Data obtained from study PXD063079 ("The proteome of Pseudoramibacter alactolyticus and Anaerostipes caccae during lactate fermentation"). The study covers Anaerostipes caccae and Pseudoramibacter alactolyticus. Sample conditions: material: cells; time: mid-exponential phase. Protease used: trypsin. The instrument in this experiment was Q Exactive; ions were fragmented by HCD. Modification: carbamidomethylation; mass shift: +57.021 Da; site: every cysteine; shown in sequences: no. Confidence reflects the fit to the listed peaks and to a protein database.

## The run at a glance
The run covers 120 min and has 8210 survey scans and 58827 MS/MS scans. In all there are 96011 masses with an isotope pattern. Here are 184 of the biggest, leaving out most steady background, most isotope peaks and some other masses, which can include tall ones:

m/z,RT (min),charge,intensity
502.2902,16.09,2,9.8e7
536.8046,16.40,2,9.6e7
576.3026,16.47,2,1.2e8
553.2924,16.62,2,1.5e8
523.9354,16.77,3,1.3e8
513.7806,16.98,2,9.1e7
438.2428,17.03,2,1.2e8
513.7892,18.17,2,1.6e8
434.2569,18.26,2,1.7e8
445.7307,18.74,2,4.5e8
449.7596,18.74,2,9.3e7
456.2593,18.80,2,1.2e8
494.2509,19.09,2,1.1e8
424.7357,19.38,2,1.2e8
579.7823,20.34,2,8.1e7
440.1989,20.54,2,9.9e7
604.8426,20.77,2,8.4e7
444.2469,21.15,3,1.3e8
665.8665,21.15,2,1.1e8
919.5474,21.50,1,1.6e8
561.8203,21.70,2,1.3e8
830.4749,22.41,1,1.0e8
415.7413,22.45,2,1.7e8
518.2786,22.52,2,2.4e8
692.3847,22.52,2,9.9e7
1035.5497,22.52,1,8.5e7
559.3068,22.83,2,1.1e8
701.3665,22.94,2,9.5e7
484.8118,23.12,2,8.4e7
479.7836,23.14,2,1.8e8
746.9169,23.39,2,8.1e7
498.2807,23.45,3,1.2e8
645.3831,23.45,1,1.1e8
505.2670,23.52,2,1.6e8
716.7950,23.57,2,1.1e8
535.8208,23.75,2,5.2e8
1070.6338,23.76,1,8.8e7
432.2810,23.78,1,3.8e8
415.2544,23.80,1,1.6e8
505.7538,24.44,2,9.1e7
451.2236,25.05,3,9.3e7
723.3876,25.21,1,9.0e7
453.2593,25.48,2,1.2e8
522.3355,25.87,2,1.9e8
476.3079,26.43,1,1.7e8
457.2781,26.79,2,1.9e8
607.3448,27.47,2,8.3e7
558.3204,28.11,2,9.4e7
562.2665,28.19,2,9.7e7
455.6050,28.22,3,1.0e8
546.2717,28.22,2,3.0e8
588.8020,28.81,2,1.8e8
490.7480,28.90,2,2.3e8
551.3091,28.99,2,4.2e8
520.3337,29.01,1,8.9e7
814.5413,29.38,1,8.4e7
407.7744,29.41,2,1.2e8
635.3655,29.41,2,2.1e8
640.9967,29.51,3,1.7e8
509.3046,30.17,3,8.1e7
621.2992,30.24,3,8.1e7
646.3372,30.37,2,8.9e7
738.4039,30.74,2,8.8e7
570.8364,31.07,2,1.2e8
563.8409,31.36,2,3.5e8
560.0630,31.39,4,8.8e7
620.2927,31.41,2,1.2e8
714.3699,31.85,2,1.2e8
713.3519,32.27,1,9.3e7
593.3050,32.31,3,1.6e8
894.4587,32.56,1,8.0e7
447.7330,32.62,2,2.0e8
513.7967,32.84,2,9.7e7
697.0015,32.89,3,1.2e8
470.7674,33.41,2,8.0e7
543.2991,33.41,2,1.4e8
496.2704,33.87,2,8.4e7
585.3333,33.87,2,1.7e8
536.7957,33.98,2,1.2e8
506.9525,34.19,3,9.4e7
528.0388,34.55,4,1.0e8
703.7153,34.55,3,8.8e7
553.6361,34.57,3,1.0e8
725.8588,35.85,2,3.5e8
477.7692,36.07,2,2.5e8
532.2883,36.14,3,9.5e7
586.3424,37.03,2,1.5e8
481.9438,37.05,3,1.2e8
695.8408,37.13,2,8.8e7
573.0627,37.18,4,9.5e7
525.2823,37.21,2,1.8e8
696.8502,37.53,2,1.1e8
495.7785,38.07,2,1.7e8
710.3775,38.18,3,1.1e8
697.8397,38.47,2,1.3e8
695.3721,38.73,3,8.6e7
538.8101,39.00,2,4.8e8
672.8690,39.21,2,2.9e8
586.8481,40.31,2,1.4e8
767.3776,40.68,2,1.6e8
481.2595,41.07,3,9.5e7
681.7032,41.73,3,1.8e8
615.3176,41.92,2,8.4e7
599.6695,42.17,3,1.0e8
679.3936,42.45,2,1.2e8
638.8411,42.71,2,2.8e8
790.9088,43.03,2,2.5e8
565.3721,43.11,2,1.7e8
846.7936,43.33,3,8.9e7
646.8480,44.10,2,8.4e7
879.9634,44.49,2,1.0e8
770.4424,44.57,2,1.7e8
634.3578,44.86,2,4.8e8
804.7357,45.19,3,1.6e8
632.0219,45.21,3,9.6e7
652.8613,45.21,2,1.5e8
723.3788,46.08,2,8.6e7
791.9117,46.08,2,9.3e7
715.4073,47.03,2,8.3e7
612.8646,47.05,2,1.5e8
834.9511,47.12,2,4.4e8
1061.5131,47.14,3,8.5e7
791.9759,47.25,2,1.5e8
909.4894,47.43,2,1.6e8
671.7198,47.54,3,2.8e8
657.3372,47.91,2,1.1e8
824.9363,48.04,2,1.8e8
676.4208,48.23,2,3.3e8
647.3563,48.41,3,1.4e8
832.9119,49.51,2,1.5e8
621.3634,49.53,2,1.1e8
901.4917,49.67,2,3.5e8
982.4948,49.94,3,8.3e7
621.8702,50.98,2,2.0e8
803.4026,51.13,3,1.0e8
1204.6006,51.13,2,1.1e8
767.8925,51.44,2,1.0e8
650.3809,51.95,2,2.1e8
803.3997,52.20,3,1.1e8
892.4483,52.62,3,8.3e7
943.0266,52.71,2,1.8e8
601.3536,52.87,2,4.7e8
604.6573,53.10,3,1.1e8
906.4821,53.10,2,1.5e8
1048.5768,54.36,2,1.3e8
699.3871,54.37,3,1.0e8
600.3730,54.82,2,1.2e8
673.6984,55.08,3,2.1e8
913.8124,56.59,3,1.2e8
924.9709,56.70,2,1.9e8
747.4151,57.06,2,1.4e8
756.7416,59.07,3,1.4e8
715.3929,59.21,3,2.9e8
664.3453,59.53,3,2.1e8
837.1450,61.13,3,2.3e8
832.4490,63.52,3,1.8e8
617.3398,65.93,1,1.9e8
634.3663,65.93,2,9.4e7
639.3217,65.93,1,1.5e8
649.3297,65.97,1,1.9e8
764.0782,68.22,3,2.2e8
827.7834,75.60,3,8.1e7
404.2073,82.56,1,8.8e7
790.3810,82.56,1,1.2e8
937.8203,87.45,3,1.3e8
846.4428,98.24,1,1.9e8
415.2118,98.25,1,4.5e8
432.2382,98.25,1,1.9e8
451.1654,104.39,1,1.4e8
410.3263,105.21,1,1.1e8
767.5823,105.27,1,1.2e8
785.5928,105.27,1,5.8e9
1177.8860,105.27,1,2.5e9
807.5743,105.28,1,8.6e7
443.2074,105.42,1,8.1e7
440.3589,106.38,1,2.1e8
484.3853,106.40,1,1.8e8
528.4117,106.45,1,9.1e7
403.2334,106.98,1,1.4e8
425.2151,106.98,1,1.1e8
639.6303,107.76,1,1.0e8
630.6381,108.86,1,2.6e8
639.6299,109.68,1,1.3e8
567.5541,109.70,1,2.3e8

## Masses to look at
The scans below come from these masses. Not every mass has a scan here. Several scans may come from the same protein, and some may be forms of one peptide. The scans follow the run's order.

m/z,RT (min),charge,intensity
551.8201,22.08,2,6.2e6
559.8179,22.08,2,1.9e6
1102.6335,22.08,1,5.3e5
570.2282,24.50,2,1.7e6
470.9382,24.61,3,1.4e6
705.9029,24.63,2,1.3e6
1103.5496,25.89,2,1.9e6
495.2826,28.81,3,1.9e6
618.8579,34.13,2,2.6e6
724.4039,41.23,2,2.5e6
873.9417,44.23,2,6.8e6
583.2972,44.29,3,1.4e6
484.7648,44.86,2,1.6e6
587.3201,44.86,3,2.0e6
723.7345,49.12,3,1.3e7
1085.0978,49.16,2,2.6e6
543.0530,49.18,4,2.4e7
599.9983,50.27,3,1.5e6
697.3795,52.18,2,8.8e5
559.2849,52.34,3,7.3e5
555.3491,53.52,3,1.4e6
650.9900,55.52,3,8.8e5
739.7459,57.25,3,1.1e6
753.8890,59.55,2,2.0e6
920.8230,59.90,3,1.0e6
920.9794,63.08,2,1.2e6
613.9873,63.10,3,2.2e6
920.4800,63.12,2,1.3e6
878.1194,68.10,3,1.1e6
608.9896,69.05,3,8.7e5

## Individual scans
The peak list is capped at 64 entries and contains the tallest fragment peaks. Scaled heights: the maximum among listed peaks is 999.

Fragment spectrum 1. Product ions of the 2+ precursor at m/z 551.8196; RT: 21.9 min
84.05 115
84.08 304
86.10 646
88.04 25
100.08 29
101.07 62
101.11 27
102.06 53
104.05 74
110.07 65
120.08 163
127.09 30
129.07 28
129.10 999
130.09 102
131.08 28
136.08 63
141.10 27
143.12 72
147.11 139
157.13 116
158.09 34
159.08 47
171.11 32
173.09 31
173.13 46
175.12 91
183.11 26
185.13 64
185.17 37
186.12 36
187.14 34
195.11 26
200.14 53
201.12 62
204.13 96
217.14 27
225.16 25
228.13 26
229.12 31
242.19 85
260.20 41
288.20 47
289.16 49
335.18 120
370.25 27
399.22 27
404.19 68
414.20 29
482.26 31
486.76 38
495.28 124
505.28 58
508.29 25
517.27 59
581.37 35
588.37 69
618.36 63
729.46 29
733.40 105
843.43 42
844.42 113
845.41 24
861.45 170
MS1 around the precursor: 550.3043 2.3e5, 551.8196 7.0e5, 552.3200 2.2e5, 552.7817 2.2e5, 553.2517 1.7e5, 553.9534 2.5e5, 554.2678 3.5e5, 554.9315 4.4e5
Rank 1: IKQDLGLMGK (confidence 99%)
From: Glycerol-3-phosphate cytidylyltransferase (tagD, B0M984, Anaerostipes caccae)
Marked peaks: 84.05 is Q-17 immonium, 84.08 is K-17 immonium, 86.10 is L/I immonium, 88.04 is D immonium, 101.07 is Q immonium, 101.11 is K immonium, 104.05 is M immonium, 129.10 is y1-18, 130.09 is y1-17, 147.11 is y1, 186.12 is y2-18, 204.13 is y2, 225.16 is b2-17, 242.19 is b2, 335.18 is y3, 370.25 is b3, 399.22 is int DLGL, 414.20 is int QDLG, 486.76 is y9-17^2, 495.28 is y9^2, 505.28 is y5, 618.36 is y6, 733.40 is y7, 843.43 is y8-18, 844.42 is y8-17, 861.45 is y8

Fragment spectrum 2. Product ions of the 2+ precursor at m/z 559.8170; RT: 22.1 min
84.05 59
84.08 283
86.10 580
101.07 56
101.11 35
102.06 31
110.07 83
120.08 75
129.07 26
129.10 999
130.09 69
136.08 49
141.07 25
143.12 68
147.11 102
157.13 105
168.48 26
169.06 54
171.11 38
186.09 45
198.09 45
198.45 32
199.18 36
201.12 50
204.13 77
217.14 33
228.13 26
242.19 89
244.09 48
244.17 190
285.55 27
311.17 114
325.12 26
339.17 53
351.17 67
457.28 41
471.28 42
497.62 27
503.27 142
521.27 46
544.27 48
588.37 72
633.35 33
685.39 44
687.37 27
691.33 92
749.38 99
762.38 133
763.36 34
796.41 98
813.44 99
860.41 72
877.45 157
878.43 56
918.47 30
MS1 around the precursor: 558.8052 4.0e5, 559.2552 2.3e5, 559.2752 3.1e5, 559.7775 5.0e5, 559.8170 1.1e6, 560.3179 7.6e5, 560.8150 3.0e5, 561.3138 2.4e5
Compared with scan 1, the neutral mass is about 15.99 Da heavier. Recurring here: that scan's b2, y1 and y2. Moved by the same mass, divided by the ion's charge: scan 1's y3 to 351.17, y5 to 521.27, y7 to 749.38, y8 to 877.45, y9^2 to 503.27.
Rank 1: IKQDLGLM[Oxidation]GK (confidence 99%)
From: Glycerol-3-phosphate cytidylyltransferase (tagD, B0M984, Anaerostipes caccae)
Marked peaks: 84.05 is Q-17 immonium, 84.08 is K-17 immonium, 86.10 is L/I immonium, 101.07 is Q immonium, 101.11 is K immonium, 129.10 is y1-18, 130.09 is y1-17, 147.11 is y1, 204.13 is y2, 242.19 is b2, 351.17 is y3, 457.28 is y5-64, 503.27 is y9^2, 521.27 is y5, 685.39 is y7-64, 749.38 is y7, 813.44 is y8-64, 860.41 is y8-17, 877.45 is y8

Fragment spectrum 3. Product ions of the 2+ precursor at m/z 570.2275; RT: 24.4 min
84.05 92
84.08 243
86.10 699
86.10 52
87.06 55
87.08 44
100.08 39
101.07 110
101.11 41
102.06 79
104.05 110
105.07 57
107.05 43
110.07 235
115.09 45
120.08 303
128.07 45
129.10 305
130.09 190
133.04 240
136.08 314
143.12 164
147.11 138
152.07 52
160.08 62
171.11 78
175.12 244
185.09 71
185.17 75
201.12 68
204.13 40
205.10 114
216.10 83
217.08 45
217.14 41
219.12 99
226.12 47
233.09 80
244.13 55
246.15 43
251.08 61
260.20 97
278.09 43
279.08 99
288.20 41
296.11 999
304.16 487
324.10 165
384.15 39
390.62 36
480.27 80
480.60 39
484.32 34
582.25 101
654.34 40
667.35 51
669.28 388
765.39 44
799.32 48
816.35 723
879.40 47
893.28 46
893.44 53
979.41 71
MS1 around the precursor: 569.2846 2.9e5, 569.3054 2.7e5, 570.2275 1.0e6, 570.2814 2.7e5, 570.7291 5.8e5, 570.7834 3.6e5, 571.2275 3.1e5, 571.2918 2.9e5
Rank 1: CYFSYDER (confidence 99%)
From: Glycerol-3-phosphate cytidylyltransferase (tagD, B0M984, Anaerostipes caccae)
Marked peaks: 84.05 is E-18 immonium, 102.06 is E immonium, 120.08 is F immonium, 133.04 is a1, 136.08 is Y immonium, 175.12 is y1, 296.11 is a2, 304.16 is y2, 324.10 is b2, 582.25 is y4, 669.28 is y5, 799.32 is y6-17, 816.35 is y6, 979.41 is y7

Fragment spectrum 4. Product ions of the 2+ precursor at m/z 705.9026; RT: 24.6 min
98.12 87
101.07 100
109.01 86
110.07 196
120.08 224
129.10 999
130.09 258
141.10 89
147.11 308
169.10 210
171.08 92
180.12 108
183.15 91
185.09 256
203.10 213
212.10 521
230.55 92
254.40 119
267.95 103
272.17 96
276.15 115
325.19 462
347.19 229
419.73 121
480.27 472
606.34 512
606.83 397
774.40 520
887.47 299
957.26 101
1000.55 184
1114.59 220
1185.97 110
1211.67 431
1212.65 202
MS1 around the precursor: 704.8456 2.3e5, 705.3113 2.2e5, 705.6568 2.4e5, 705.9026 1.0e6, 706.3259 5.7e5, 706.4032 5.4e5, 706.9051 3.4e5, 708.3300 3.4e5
Rank 1: KAPNIIAQEVAEK (confidence 99%)
From: Arginine--tRNA ligase (argS, B0MH50, Anaerostipes caccae)
Marked peaks: 101.07 is Q immonium, 129.10 is y1-18, 130.09 is y1-17, 147.11 is y1, 276.15 is y2, 325.19 is int PNI, 347.19 is y3, 606.34 is y11^2, 774.40 is y7, 1211.67 is y11

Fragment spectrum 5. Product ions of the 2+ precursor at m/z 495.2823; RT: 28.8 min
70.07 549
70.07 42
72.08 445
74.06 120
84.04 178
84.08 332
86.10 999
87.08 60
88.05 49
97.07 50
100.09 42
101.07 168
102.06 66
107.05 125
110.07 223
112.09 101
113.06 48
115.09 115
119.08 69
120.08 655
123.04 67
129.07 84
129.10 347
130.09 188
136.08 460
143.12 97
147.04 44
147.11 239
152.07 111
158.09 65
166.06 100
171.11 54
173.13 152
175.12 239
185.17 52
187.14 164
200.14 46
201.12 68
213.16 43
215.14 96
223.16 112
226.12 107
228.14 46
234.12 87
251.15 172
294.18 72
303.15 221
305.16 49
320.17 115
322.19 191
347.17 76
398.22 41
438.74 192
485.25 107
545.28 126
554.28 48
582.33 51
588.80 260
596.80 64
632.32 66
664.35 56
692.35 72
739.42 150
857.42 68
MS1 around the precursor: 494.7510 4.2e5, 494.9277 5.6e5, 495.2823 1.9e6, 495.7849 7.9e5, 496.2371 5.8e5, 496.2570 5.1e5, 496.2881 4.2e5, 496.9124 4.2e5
Rank 1: LHFAQVFK (confidence 80%)
From: Arginine--tRNA ligase (argS, B0MH50, Anaerostipes caccae), if the peptide is right
Marked peaks: 72.08 is V immonium, 84.04 is Q-17 immonium, 84.08 is K-17 immonium, 86.10 is L/I immonium, 101.07 is Q immonium, 110.07 is H immonium, 120.08 is F immonium, 129.10 is y1-18, 130.09 is y1-17, 147.11 is y1, 223.16 is a2, 251.15 is b2, 294.18 is y2, 347.17 is int FAQ, 398.22 is b3, 438.74 is y7^2, 739.42 is y6

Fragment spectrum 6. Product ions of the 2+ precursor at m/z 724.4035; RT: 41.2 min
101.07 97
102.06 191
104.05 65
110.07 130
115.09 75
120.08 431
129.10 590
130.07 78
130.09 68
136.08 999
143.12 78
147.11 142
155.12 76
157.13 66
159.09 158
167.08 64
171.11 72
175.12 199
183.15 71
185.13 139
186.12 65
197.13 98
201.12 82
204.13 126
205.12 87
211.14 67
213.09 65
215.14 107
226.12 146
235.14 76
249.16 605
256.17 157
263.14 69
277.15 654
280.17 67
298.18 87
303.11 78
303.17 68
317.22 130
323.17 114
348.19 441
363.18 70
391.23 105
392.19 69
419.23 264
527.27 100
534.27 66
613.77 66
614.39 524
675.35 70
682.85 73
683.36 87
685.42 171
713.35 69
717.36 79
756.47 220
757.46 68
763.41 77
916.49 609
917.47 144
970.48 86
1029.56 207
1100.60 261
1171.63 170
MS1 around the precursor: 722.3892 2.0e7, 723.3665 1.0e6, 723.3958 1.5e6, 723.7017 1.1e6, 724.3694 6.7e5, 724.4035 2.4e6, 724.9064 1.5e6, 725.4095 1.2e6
Rank 1: YLAAICAAPTVLGK (confidence 99%)
From: DJ-1 family protein (ANACAC_03406, B0MIF2, Anaerostipes caccae)
Marked peaks: 129.10 is y1-18, 130.09 is y1-17, 136.08 is Y immonium, 143.12 is int LG-28, 147.11 is y1, 157.13 is int LA-28, 171.11 is int LG, 185.13 is int LA, 186.12 is y2-18, 201.12 is int TV, 204.13 is y2, 249.16 is a2, 256.17 is int LAA, 277.15 is b2, 280.17 is int PTV-18, 298.18 is int PTV, 303.11 is int CAA, 317.22 is y3, 348.19 is b3, 391.23 is a4, 419.23 is b4, 614.39 is y6, 685.42 is y7, 756.47 is y8, 916.49 is y9

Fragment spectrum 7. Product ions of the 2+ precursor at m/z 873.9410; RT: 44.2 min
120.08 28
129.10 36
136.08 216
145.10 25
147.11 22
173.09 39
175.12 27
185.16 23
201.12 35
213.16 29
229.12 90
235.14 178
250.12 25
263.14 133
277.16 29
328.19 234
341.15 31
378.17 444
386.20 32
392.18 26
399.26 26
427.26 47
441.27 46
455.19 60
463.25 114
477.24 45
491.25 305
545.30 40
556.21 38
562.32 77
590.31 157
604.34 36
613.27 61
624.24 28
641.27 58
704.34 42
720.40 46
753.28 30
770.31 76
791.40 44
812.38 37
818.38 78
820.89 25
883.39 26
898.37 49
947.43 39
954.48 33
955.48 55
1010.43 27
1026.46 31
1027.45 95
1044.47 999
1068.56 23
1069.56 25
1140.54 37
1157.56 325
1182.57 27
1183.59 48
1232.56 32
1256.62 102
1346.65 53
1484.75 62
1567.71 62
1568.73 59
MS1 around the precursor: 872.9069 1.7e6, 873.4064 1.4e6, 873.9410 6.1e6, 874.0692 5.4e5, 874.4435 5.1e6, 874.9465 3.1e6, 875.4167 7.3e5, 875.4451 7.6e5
Rank 1: YVDLVIPENNWEQK (confidence 99%)
From: Glycerol-3-phosphate cytidylyltransferase (tagD, B0M984, Anaerostipes caccae)
Marked peaks: 129.10 is y1-18, 136.08 is Y immonium, 147.11 is y1, 185.16 is int LV-28, 201.12 is int DL-28, 213.16 is int LV, 229.12 is int DL, 235.14 is a2, 263.14 is b2, 328.19 is int VDL, 341.15 is int PEN, 378.17 is b3, 386.20 is y3-18, 427.26 is int VDLV, 441.27 is int DLVI, 455.19 is int PENN, 463.25 is a4, 491.25 is b4, 562.32 is a5, 590.31 is b5, 641.27 is int PENNW, 704.34 is y5, 770.31 is int PENNWE, 818.38 is y6, 947.43 is y7, 1026.46 is y8-18, 1027.45 is y8-17, 1044.47 is y8, 1157.56 is y9, 1256.62 is y10, 1484.75 is y12

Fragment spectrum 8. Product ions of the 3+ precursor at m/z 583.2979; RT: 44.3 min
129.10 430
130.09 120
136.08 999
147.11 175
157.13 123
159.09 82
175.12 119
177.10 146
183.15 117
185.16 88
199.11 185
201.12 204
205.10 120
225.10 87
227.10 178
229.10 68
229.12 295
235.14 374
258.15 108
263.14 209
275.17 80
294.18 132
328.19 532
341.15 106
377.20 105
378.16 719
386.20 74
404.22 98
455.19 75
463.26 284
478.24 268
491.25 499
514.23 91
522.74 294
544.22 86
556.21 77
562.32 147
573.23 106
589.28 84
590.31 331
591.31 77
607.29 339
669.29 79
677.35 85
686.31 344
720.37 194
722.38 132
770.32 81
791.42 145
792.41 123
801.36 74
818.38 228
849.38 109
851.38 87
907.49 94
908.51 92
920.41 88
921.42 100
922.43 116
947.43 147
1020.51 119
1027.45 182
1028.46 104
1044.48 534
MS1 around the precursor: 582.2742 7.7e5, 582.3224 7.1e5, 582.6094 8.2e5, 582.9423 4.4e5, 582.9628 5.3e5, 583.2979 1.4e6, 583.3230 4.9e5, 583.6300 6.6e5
Rank 1: YVDLVIPENNWEQK with an M+1 precursor (confidence 99%)
From: Glycerol-3-phosphate cytidylyltransferase (tagD, B0M984, Anaerostipes caccae)
Marked peaks: 129.10 is y1-18, 130.09 is y1-17, 136.08 is Y immonium, 147.11 is y1, 159.09 is W immonium, 199.11 is int PE-28, 201.12 is int DL-28, 227.10 is int PE, 229.12 is int DL, 235.14 is a2, 258.15 is y2-17, 263.14 is b2, 275.17 is y2, 328.19 is int VDL, 341.15 is int PEN, 378.16 is b3, 386.20 is y3-18, 404.22 is y3, 455.19 is int PENN, 463.26 is a4, 491.25 is b4, 514.23 is y8-17^2, 522.74 is y8^2, 544.22 is int ENNW, 562.32 is a5, 590.31 is b5, 686.31 is y5-18, 792.41 is y13^2, 801.36 is y6-17, 818.38 is y6, 947.43 is y7, 1027.45 is y8-17, 1044.48 is y8

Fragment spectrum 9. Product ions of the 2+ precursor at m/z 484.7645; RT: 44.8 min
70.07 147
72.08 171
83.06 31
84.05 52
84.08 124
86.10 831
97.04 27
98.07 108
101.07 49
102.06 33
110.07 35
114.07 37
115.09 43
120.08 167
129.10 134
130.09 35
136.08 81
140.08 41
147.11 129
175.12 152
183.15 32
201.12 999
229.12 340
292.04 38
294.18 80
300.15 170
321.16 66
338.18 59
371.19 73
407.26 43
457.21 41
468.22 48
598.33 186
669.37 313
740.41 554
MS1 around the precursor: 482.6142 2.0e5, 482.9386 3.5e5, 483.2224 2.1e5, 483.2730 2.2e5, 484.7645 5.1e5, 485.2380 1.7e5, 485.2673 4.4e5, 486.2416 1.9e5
Rank 1: DLAAIFYR (confidence 99%)
From: Arginine--tRNA ligase (argS, B0MH50, Anaerostipes caccae)
Marked peaks: 86.10 is L/I immonium, 120.08 is F immonium, 136.08 is Y immonium, 175.12 is y1, 201.12 is a2, 229.12 is b2, 300.15 is b3, 321.16 is y2-17, 338.18 is y2, 371.19 is b4, 468.22 is y3-17, 598.33 is y4, 669.37 is y5, 740.41 is y6

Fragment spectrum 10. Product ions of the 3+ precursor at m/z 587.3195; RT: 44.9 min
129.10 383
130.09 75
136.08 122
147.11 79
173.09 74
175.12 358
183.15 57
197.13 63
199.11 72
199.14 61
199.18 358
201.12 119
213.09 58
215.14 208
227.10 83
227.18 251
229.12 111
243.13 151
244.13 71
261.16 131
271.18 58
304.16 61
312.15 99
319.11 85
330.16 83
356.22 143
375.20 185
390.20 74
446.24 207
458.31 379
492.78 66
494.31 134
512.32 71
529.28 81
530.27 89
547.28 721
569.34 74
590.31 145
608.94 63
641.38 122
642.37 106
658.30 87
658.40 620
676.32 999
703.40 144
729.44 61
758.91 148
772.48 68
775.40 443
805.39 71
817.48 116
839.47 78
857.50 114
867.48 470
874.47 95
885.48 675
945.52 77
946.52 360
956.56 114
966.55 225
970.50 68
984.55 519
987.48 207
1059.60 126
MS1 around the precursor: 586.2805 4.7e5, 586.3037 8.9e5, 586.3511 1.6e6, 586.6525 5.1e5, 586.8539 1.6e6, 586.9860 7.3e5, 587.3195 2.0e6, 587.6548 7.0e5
Rank 1: ELIRFPEVVETAAER with an M+1 precursor (confidence 99%)
From: Arginine--tRNA ligase (argS, B0MH50, Anaerostipes caccae)
Marked peaks: 173.09 is int TA, 175.12 is y1, 199.11 is int PE-28, 199.14 is int VV, 199.18 is int LI-28, 201.12 is int EV-28, 215.14 is a2, 227.10 is int PE, 227.18 is int LI, 229.12 is int EV, 243.13 is b2, 244.13 is int TAA, 304.16 is y2, 312.15 is int VET-18, 330.16 is int VET, 356.22 is b3, 375.20 is y3, 446.24 is y4, 492.78 is b8^2, 494.31 is b4-18, 512.32 is b4, 529.28 is y5-18, 530.27 is int RFPE, 547.28 is y5, 641.38 is b5-18, 676.32 is y6, 758.91 is y13^2, 775.40 is y7, 867.48 is b7-18, 874.47 is y8, 885.48 is b7, 956.56 is a8, 966.55 is b8-18, 984.55 is b8

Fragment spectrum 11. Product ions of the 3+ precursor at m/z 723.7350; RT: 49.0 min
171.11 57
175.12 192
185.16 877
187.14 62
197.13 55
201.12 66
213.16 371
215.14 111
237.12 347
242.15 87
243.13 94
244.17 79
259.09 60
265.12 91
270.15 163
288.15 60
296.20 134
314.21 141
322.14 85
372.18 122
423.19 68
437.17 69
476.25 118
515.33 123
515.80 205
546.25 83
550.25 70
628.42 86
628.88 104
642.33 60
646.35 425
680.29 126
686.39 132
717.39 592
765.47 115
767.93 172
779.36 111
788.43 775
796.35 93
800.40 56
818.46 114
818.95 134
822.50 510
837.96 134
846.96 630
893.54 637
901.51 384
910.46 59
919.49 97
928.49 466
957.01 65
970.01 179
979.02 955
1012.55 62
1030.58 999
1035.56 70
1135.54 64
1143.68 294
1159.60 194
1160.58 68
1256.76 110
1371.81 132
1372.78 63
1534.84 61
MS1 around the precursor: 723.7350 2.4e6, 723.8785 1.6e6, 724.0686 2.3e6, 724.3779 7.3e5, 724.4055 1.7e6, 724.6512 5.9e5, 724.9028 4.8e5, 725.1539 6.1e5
Rank 1: VITYGTYDLLHAGHINLLR (confidence 99%)
From: Glycerol-3-phosphate cytidylyltransferase (tagD, B0M984, Anaerostipes caccae)
Marked peaks: 175.12 is y1, 185.16 is a2, 187.14 is int IT-28, 197.13 is int IT-18, 213.16 is b2, 215.14 is int IT, 237.12 is int TY-28, 265.12 is int TY, 296.20 is b3-18, 314.21 is b3, 322.14 is int TYG, 423.19 is int TYGT, 437.17 is int GTYD, 515.33 is y4, 515.80 is y9^2, 628.42 is y5, 628.88 is y11^2, 686.39 is y12^2, 765.47 is y6, 767.93 is y13^2, 818.46 is y14^2, 818.95 is y14^2+i, 822.50 is y7, 837.96 is y15-18^2, 846.96 is y15^2, 893.54 is y8, 919.49 is y16-18^2, 928.49 is y16^2, 970.01 is y17-18^2, 979.02 is y17^2, 1030.58 is y9, 1035.56 is y18^2, 1143.68 is y10, 1256.76 is y11, 1534.84 is y13

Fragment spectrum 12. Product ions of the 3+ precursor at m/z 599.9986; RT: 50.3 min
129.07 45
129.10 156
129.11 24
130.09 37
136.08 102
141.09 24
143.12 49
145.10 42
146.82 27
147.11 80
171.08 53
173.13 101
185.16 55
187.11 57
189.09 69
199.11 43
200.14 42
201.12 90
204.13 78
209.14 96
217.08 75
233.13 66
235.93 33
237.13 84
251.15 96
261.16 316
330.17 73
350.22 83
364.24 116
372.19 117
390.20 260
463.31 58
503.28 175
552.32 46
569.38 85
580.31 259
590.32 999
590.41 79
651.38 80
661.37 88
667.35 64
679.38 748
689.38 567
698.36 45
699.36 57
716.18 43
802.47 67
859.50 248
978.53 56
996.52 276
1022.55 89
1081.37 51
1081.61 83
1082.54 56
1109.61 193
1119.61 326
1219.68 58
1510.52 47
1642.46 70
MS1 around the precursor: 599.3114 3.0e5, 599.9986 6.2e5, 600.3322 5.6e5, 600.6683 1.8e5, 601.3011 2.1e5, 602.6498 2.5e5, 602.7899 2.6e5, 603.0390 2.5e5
Rank 1: TDLIHVPYGLVSLEGGK (confidence 99%)
From: Arginine--tRNA ligase (argS, B0MH50, Anaerostipes caccae)
Marked peaks: 129.10 is y1-18, 130.09 is y1-17, 136.08 is Y immonium, 147.11 is y1, 173.13 is int SL-28, 187.11 is y2-17, 189.09 is a2, 201.12 is int SL, 204.13 is y2, 209.14 is int HV-28, 217.08 is b2, 237.13 is int HV, 251.15 is int IH, 261.16 is y3, 330.17 is b3, 350.22 is int IHV, 364.24 is int LIH, 372.19 is y4-18, 390.20 is y4, 463.31 is int LIHV, 503.28 is y5, 580.31 is b5, 590.32 is y6, 651.38 is a6, 661.37 is b6-18, 679.38 is b6, 689.38 is y7, 802.47 is y8, 859.50 is y9, 996.52 is b9, 1022.55 is y10, 1081.61 is a10, 1109.61 is b10, 1119.61 is y11

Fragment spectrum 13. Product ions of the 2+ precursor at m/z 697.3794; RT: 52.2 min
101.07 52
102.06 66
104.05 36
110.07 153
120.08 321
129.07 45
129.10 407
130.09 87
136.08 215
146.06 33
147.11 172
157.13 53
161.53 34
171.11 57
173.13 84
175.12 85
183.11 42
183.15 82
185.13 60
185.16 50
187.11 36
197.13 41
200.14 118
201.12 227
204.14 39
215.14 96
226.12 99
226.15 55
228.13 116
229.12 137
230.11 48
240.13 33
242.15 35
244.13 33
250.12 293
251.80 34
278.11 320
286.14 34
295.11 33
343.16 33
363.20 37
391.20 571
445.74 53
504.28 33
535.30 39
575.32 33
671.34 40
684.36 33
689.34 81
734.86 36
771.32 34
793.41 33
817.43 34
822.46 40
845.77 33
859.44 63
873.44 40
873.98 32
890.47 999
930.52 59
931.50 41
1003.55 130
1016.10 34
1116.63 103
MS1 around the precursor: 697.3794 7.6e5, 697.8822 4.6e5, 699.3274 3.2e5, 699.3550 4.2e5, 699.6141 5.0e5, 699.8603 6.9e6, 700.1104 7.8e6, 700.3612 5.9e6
Rank 1: GYGILEAIISMAR (confidence 40%); or NYLIPGITEAFR (confidence 25%)
From: PAS domain S-box protein (ANACAC_01935, B0MEE0, Anaerostipes caccae), if the peptide is right
Marked peaks, taking the likeliest candidate: 102.06 is E immonium, 104.05 is M immonium, 136.08 is Y immonium, 157.13 is int AI-28, 171.11 is int GI, 173.13 is int IS-28, 175.12 is y1, 183.11 is int IS-18, 185.13 is int AI, 201.12 is int IS, 250.12 is a3, 278.11 is b3, 363.20 is a4, 391.20 is b4, 445.74 is y8^2, 504.28 is b5, 817.43 is b8, 873.44 is y8-17, 890.47 is y8, 930.52 is b9, 1003.55 is y9, 1116.63 is y10

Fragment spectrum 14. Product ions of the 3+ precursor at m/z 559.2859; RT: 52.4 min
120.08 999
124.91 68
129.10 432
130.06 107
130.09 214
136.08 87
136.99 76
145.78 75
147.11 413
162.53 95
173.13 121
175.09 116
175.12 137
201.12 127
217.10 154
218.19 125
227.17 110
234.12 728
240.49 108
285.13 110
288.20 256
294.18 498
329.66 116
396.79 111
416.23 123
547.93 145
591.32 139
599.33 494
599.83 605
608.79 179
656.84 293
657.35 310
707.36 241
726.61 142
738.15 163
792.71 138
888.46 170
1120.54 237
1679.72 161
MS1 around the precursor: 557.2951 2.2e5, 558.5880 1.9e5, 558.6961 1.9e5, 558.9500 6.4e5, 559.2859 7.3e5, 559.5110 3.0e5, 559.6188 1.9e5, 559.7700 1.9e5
Rank 1: no reliable match

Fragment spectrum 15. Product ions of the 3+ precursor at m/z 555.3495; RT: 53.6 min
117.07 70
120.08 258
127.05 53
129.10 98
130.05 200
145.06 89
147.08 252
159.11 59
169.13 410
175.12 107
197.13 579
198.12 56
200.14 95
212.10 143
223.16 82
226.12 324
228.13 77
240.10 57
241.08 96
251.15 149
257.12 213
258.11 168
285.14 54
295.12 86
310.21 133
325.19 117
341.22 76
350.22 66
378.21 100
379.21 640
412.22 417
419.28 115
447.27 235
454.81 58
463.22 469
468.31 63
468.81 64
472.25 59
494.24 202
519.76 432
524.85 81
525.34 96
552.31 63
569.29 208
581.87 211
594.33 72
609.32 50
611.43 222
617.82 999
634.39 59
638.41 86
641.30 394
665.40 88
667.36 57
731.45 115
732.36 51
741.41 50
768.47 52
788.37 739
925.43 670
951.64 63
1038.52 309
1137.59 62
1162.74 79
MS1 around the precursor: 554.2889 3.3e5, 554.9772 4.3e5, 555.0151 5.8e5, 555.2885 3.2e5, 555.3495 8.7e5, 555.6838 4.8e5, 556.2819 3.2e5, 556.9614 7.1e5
Rank 1: no reliable match

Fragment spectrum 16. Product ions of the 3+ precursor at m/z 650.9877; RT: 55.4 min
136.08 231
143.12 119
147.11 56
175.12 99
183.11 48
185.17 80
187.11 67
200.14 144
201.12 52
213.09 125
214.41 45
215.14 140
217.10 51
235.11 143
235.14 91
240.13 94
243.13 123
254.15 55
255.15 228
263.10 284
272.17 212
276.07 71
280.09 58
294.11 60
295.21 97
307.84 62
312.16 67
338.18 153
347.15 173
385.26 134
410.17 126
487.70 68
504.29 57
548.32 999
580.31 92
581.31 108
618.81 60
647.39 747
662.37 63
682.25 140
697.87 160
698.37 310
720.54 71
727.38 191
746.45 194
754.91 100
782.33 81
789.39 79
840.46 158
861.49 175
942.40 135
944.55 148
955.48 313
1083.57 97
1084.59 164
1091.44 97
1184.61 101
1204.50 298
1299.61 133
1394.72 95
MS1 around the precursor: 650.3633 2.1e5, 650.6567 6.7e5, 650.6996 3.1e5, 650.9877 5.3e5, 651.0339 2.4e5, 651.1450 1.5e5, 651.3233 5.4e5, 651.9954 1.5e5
Rank 1: FDFLKDYCDVVYLPR with an M+1 precursor (confidence 99%)
From: Glycerol-3-phosphate cytidylyltransferase (tagD, B0M984, Anaerostipes caccae)
Marked peaks: 136.08 is Y immonium, 175.12 is y1, 235.11 is a2, 255.15 is y2-17, 263.10 is b2, 272.17 is y2, 276.07 is int CD, 385.26 is y3, 410.17 is b3, 548.32 is y4, 647.39 is y5, 746.45 is y6, 861.49 is y7, 1204.50 is b9, 1299.61 is y10

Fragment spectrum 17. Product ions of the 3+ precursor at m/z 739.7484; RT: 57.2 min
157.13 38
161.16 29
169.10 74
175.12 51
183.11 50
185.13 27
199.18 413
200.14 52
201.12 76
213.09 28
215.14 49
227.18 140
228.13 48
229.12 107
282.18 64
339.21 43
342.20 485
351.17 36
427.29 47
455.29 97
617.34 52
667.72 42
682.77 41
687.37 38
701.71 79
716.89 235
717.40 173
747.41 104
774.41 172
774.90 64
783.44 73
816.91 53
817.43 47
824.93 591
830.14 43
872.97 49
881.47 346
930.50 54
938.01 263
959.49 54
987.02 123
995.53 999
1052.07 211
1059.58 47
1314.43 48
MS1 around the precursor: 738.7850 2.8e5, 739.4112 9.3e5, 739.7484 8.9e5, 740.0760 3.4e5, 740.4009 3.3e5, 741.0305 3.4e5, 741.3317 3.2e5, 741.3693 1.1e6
Rank 1: IIDLITDSIKELDRETVSR with an M+1 precursor (confidence 99%)
From: Arginine--tRNA ligase (argS, B0MH50, Anaerostipes caccae)
Marked peaks: 175.12 is y1, 183.11 is int SI-18, 199.18 is a2, 201.12 is int SI, 215.14 is int IT, 227.18 is b2, 229.12 is int ID, 342.20 is b3, 427.29 is a4, 455.29 is b4, 701.71 is y18^3, 716.89 is y12^2, 747.41 is y6, 774.41 is y13^2, 824.93 is y14^2, 881.47 is y15^2, 938.01 is y16^2, 987.02 is y17-17^2, 995.53 is y17^2, 1052.07 is y18^2

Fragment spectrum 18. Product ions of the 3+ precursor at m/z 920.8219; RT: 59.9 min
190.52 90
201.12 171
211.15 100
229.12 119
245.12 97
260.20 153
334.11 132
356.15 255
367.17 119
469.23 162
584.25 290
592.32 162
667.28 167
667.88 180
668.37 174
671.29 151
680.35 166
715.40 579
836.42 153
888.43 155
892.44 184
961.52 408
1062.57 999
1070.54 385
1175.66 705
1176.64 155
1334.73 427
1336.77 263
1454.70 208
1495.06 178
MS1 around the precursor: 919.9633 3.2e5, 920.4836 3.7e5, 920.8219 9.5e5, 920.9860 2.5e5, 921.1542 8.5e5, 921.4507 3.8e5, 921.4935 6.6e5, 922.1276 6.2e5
Rank 1: KTGITDVPEEIDSSLLTDEASVSLLK (confidence 90%)
From: Arginine--tRNA ligase (argS, B0MH50, Anaerostipes caccae)
Marked peaks: 201.12 is int SL, 229.12 is int ID, 260.20 is y2, 356.15 is int PEE, 469.23 is int PEEI, 584.25 is int PEEID, 592.32 is b11^2, 671.29 is int PEEIDS, 715.40 is b7, 961.52 is y9, 1062.57 is y10, 1070.54 is b10, 1175.66 is y11, 1454.70 is b14-18

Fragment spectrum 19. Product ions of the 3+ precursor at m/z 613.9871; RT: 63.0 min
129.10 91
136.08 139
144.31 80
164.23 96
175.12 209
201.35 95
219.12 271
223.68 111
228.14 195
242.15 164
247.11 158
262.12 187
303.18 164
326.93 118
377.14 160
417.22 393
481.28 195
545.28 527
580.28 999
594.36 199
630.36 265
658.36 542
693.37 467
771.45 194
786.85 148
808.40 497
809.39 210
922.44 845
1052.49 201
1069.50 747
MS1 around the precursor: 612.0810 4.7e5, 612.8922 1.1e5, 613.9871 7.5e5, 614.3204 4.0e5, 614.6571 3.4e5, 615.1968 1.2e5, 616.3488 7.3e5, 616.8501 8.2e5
Rank 1: M[Oxidation]VGIGAIIFNDLYNQR (confidence 99%)
From: Arginine--tRNA ligase (argS, B0MH50, Anaerostipes caccae)
Marked peaks: 136.08 is Y immonium, 175.12 is y1, 219.12 is a2, 228.14 is int GIG, 242.15 is int IGA, 247.11 is b2, 262.12 is int FN, 303.18 is y2, 377.14 is int FND, 417.22 is b4, 481.28 is b6-64, 545.28 is b6, 580.28 is y4, 594.36 is b7-64, 630.36 is a7, 658.36 is b7, 693.37 is y5, 771.45 is b8, 808.40 is y6, 922.44 is y7, 1052.49 is y8-17, 1069.50 is y8

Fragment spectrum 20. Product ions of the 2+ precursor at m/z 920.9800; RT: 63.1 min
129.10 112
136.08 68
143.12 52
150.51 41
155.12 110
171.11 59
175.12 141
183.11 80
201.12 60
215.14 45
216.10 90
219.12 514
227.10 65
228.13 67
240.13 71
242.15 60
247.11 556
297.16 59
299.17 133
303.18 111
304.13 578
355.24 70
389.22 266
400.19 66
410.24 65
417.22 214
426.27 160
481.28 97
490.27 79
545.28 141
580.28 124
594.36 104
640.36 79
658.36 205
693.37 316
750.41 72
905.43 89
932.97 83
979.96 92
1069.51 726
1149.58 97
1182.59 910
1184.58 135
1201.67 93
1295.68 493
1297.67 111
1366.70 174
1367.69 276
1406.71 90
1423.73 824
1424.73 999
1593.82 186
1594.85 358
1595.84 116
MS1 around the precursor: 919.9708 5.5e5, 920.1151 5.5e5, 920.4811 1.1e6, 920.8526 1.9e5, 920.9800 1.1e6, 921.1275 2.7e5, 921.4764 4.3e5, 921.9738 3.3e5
Rank 1: M[Oxidation]VGIGAIIFNDLYNQR with an M+1 precursor (confidence 99%)
From: Arginine--tRNA ligase (argS, B0MH50, Anaerostipes caccae)
Marked peaks: 136.08 is Y immonium, 143.12 is int GI-28, 171.11 is int GI, 175.12 is y1, 183.11 is b2-64, 219.12 is a2, 228.13 is int GIG, 240.13 is b3-64, 242.15 is int IGA, 247.11 is b2, 299.17 is int GIGA, 303.18 is y2, 304.13 is b3, 355.24 is int IGAI, 389.22 is a4, 400.19 is y3-17, 410.24 is b5-64, 417.22 is b4, 481.28 is b6-64, 545.28 is b6, 580.28 is y4, 594.36 is b7-64, 640.36 is b7-18, 658.36 is b7, 693.37 is y5, 1069.51 is y8, 1182.59 is y9, 1295.68 is y10, 1366.70 is y11, 1406.71 is b13-17, 1423.73 is b13, 1424.73 is b13+i, 1593.82 is y14

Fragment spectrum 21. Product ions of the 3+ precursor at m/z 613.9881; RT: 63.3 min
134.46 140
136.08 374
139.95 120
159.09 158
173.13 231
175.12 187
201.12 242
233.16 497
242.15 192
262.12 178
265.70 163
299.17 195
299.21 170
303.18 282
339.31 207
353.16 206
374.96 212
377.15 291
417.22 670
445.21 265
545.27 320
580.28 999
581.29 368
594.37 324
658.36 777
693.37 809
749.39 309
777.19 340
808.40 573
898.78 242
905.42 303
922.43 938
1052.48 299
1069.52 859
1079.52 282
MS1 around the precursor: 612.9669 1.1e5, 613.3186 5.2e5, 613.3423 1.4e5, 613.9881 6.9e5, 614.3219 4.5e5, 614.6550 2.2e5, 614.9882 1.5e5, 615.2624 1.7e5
Same precursor as scan 19 and at about the same time. Recurring here: scan 19's b7, y1, y2, y4, y5, y6, y7 and y8.
Rank 1: M[Oxidation]VGIGAIIFNDLYNQR (confidence 99%)
From: Arginine--tRNA ligase (argS, B0MH50, Anaerostipes caccae)
Marked peaks: 136.08 is Y immonium, 175.12 is y1, 242.15 is int IGA, 262.12 is int FN, 299.17 is int GIGA, 303.18 is y2, 377.15 is int FND, 417.22 is b4, 545.27 is b6, 580.28 is y4, 594.37 is b7-64, 658.36 is b7, 693.37 is y5, 808.40 is y6, 922.43 is y7, 1052.48 is y8-17, 1069.52 is y8

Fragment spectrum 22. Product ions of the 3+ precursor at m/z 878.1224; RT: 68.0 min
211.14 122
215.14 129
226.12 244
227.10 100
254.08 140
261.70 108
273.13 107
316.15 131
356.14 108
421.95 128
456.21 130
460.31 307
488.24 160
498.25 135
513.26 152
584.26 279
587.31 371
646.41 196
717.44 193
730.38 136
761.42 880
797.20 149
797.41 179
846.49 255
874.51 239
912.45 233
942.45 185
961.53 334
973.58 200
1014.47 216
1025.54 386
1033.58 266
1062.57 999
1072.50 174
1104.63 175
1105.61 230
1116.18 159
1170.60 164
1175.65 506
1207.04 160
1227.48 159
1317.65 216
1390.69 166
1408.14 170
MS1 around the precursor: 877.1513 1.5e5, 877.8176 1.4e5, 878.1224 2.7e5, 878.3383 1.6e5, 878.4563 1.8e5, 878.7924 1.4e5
Relative to scan 18, this peptide measures about 128.10 Da lighter. Recurring here: that scan's y9, y10 and y11. Shifted by that mass: scan 18's b7 to 587.31 (b6 here), b10 to 942.45 (b9 here).
Rank 1: TGITDVPEEIDSSLLTDEASVSLLK (confidence 90%)
From: Arginine--tRNA ligase (argS, B0MH50, Anaerostipes caccae)
Marked peaks: 316.15 is int TDV, 460.31 is y4, 488.24 is b5, 584.26 is int PEEID, 587.31 is b6, 646.41 is y6, 717.44 is y7, 846.49 is y8, 942.45 is b9, 961.53 is y9, 1062.57 is y10, 1175.65 is y11

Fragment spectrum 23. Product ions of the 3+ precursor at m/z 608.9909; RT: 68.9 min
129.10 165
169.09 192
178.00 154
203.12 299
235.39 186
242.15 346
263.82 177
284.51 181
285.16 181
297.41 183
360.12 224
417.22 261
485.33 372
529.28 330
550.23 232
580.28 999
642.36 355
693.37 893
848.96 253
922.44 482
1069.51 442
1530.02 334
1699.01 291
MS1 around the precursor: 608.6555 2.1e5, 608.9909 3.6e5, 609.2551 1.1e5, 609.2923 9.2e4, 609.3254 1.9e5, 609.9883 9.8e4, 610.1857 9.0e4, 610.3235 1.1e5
Rank 1: MVGIGAIIFNDLYNQR with an M+1 precursor (confidence 90%)
From: Arginine--tRNA ligase (argS, B0MH50, Anaerostipes caccae)
Marked peaks: 203.12 is a2, 242.15 is int IGA, 417.22 is y3, 529.28 is b6, 580.28 is y4, 642.36 is b7, 693.37 is y5, 922.44 is y7, 1069.51 is y8

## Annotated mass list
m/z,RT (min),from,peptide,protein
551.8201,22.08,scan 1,IKQDLGLMGK,tagD
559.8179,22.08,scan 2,IKQDLGLM[Oxidation]GK,tagD
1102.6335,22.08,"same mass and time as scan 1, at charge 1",IKQDLGLMGK,tagD
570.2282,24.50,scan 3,CYFSYDER,tagD
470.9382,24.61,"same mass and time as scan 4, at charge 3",KAPNIIAQEVAEK,argS
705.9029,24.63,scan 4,KAPNIIAQEVAEK,argS
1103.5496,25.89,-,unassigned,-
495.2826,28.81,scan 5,LHFAQVFK (uncertain),"argS, if the peptide is right"
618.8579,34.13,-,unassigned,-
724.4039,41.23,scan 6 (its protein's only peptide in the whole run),YLAAICAAPTVLGK,DJ-1 family protein (B0MIF2) (rests on one peptide)
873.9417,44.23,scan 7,YVDLVIPENNWEQK,tagD
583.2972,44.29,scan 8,YVDLVIPENNWEQK with an M+1 precursor,tagD
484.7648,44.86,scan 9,DLAAIFYR,argS
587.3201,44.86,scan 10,ELIRFPEVVETAAER with an M+1 precursor,argS
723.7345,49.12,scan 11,VITYGTYDLLHAGHINLLR,tagD
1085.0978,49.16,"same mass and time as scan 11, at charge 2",VITYGTYDLLHAGHINLLR,tagD
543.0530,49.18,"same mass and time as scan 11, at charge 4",VITYGTYDLLHAGHINLLR,tagD
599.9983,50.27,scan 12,TDLIHVPYGLVSLEGGK,argS
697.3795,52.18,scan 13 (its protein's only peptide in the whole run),GYGILEAIISMAR (only a guess),"PAS domain S-box protein (B0MEE0), if the peptide is right (rests on one peptide)"
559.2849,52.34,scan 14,unassigned,-
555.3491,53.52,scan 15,unassigned,-
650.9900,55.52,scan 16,FDFLKDYCDVVYLPR with an M+1 precursor,tagD
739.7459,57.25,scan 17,IIDLITDSIKELDRETVSR with an M+1 precursor,argS
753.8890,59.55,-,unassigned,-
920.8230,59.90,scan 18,KTGITDVPEEIDSSLLTDEASVSLLK,argS
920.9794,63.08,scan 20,M[Oxidation]VGIGAIIFNDLYNQR with an M+1 precursor,argS
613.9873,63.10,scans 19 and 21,M[Oxidation]VGIGAIIFNDLYNQR,argS
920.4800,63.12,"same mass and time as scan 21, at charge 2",M[Oxidation]VGIGAIIFNDLYNQR,argS
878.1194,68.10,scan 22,TGITDVPEEIDSSLLTDEASVSLLK,argS
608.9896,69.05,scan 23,MVGIGAIIFNDLYNQR with an M+1 precursor,argS

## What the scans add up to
- Scans 1, 2, 3, 7, 8, 11 and 16: 5 peptides of Glycerol-3-phosphate cytidylyltransferase (tagD, B0M984, Anaerostipes caccae). These scans cover residues 4-22, 49-56, 65-78, 100-114 and 123-132 of its 136 residues.
- Scans 4, 9, 10, 12, 17, 18, 19, 20, 21, 22 and 23: 8 peptides of Arginine--tRNA ligase (argS, B0MH50, Anaerostipes caccae). These scans cover residues 5-23, 49-61, 307-314, 352-368, 410-425 and 460-500 of its 563 residues. Scan 5 may belong here too.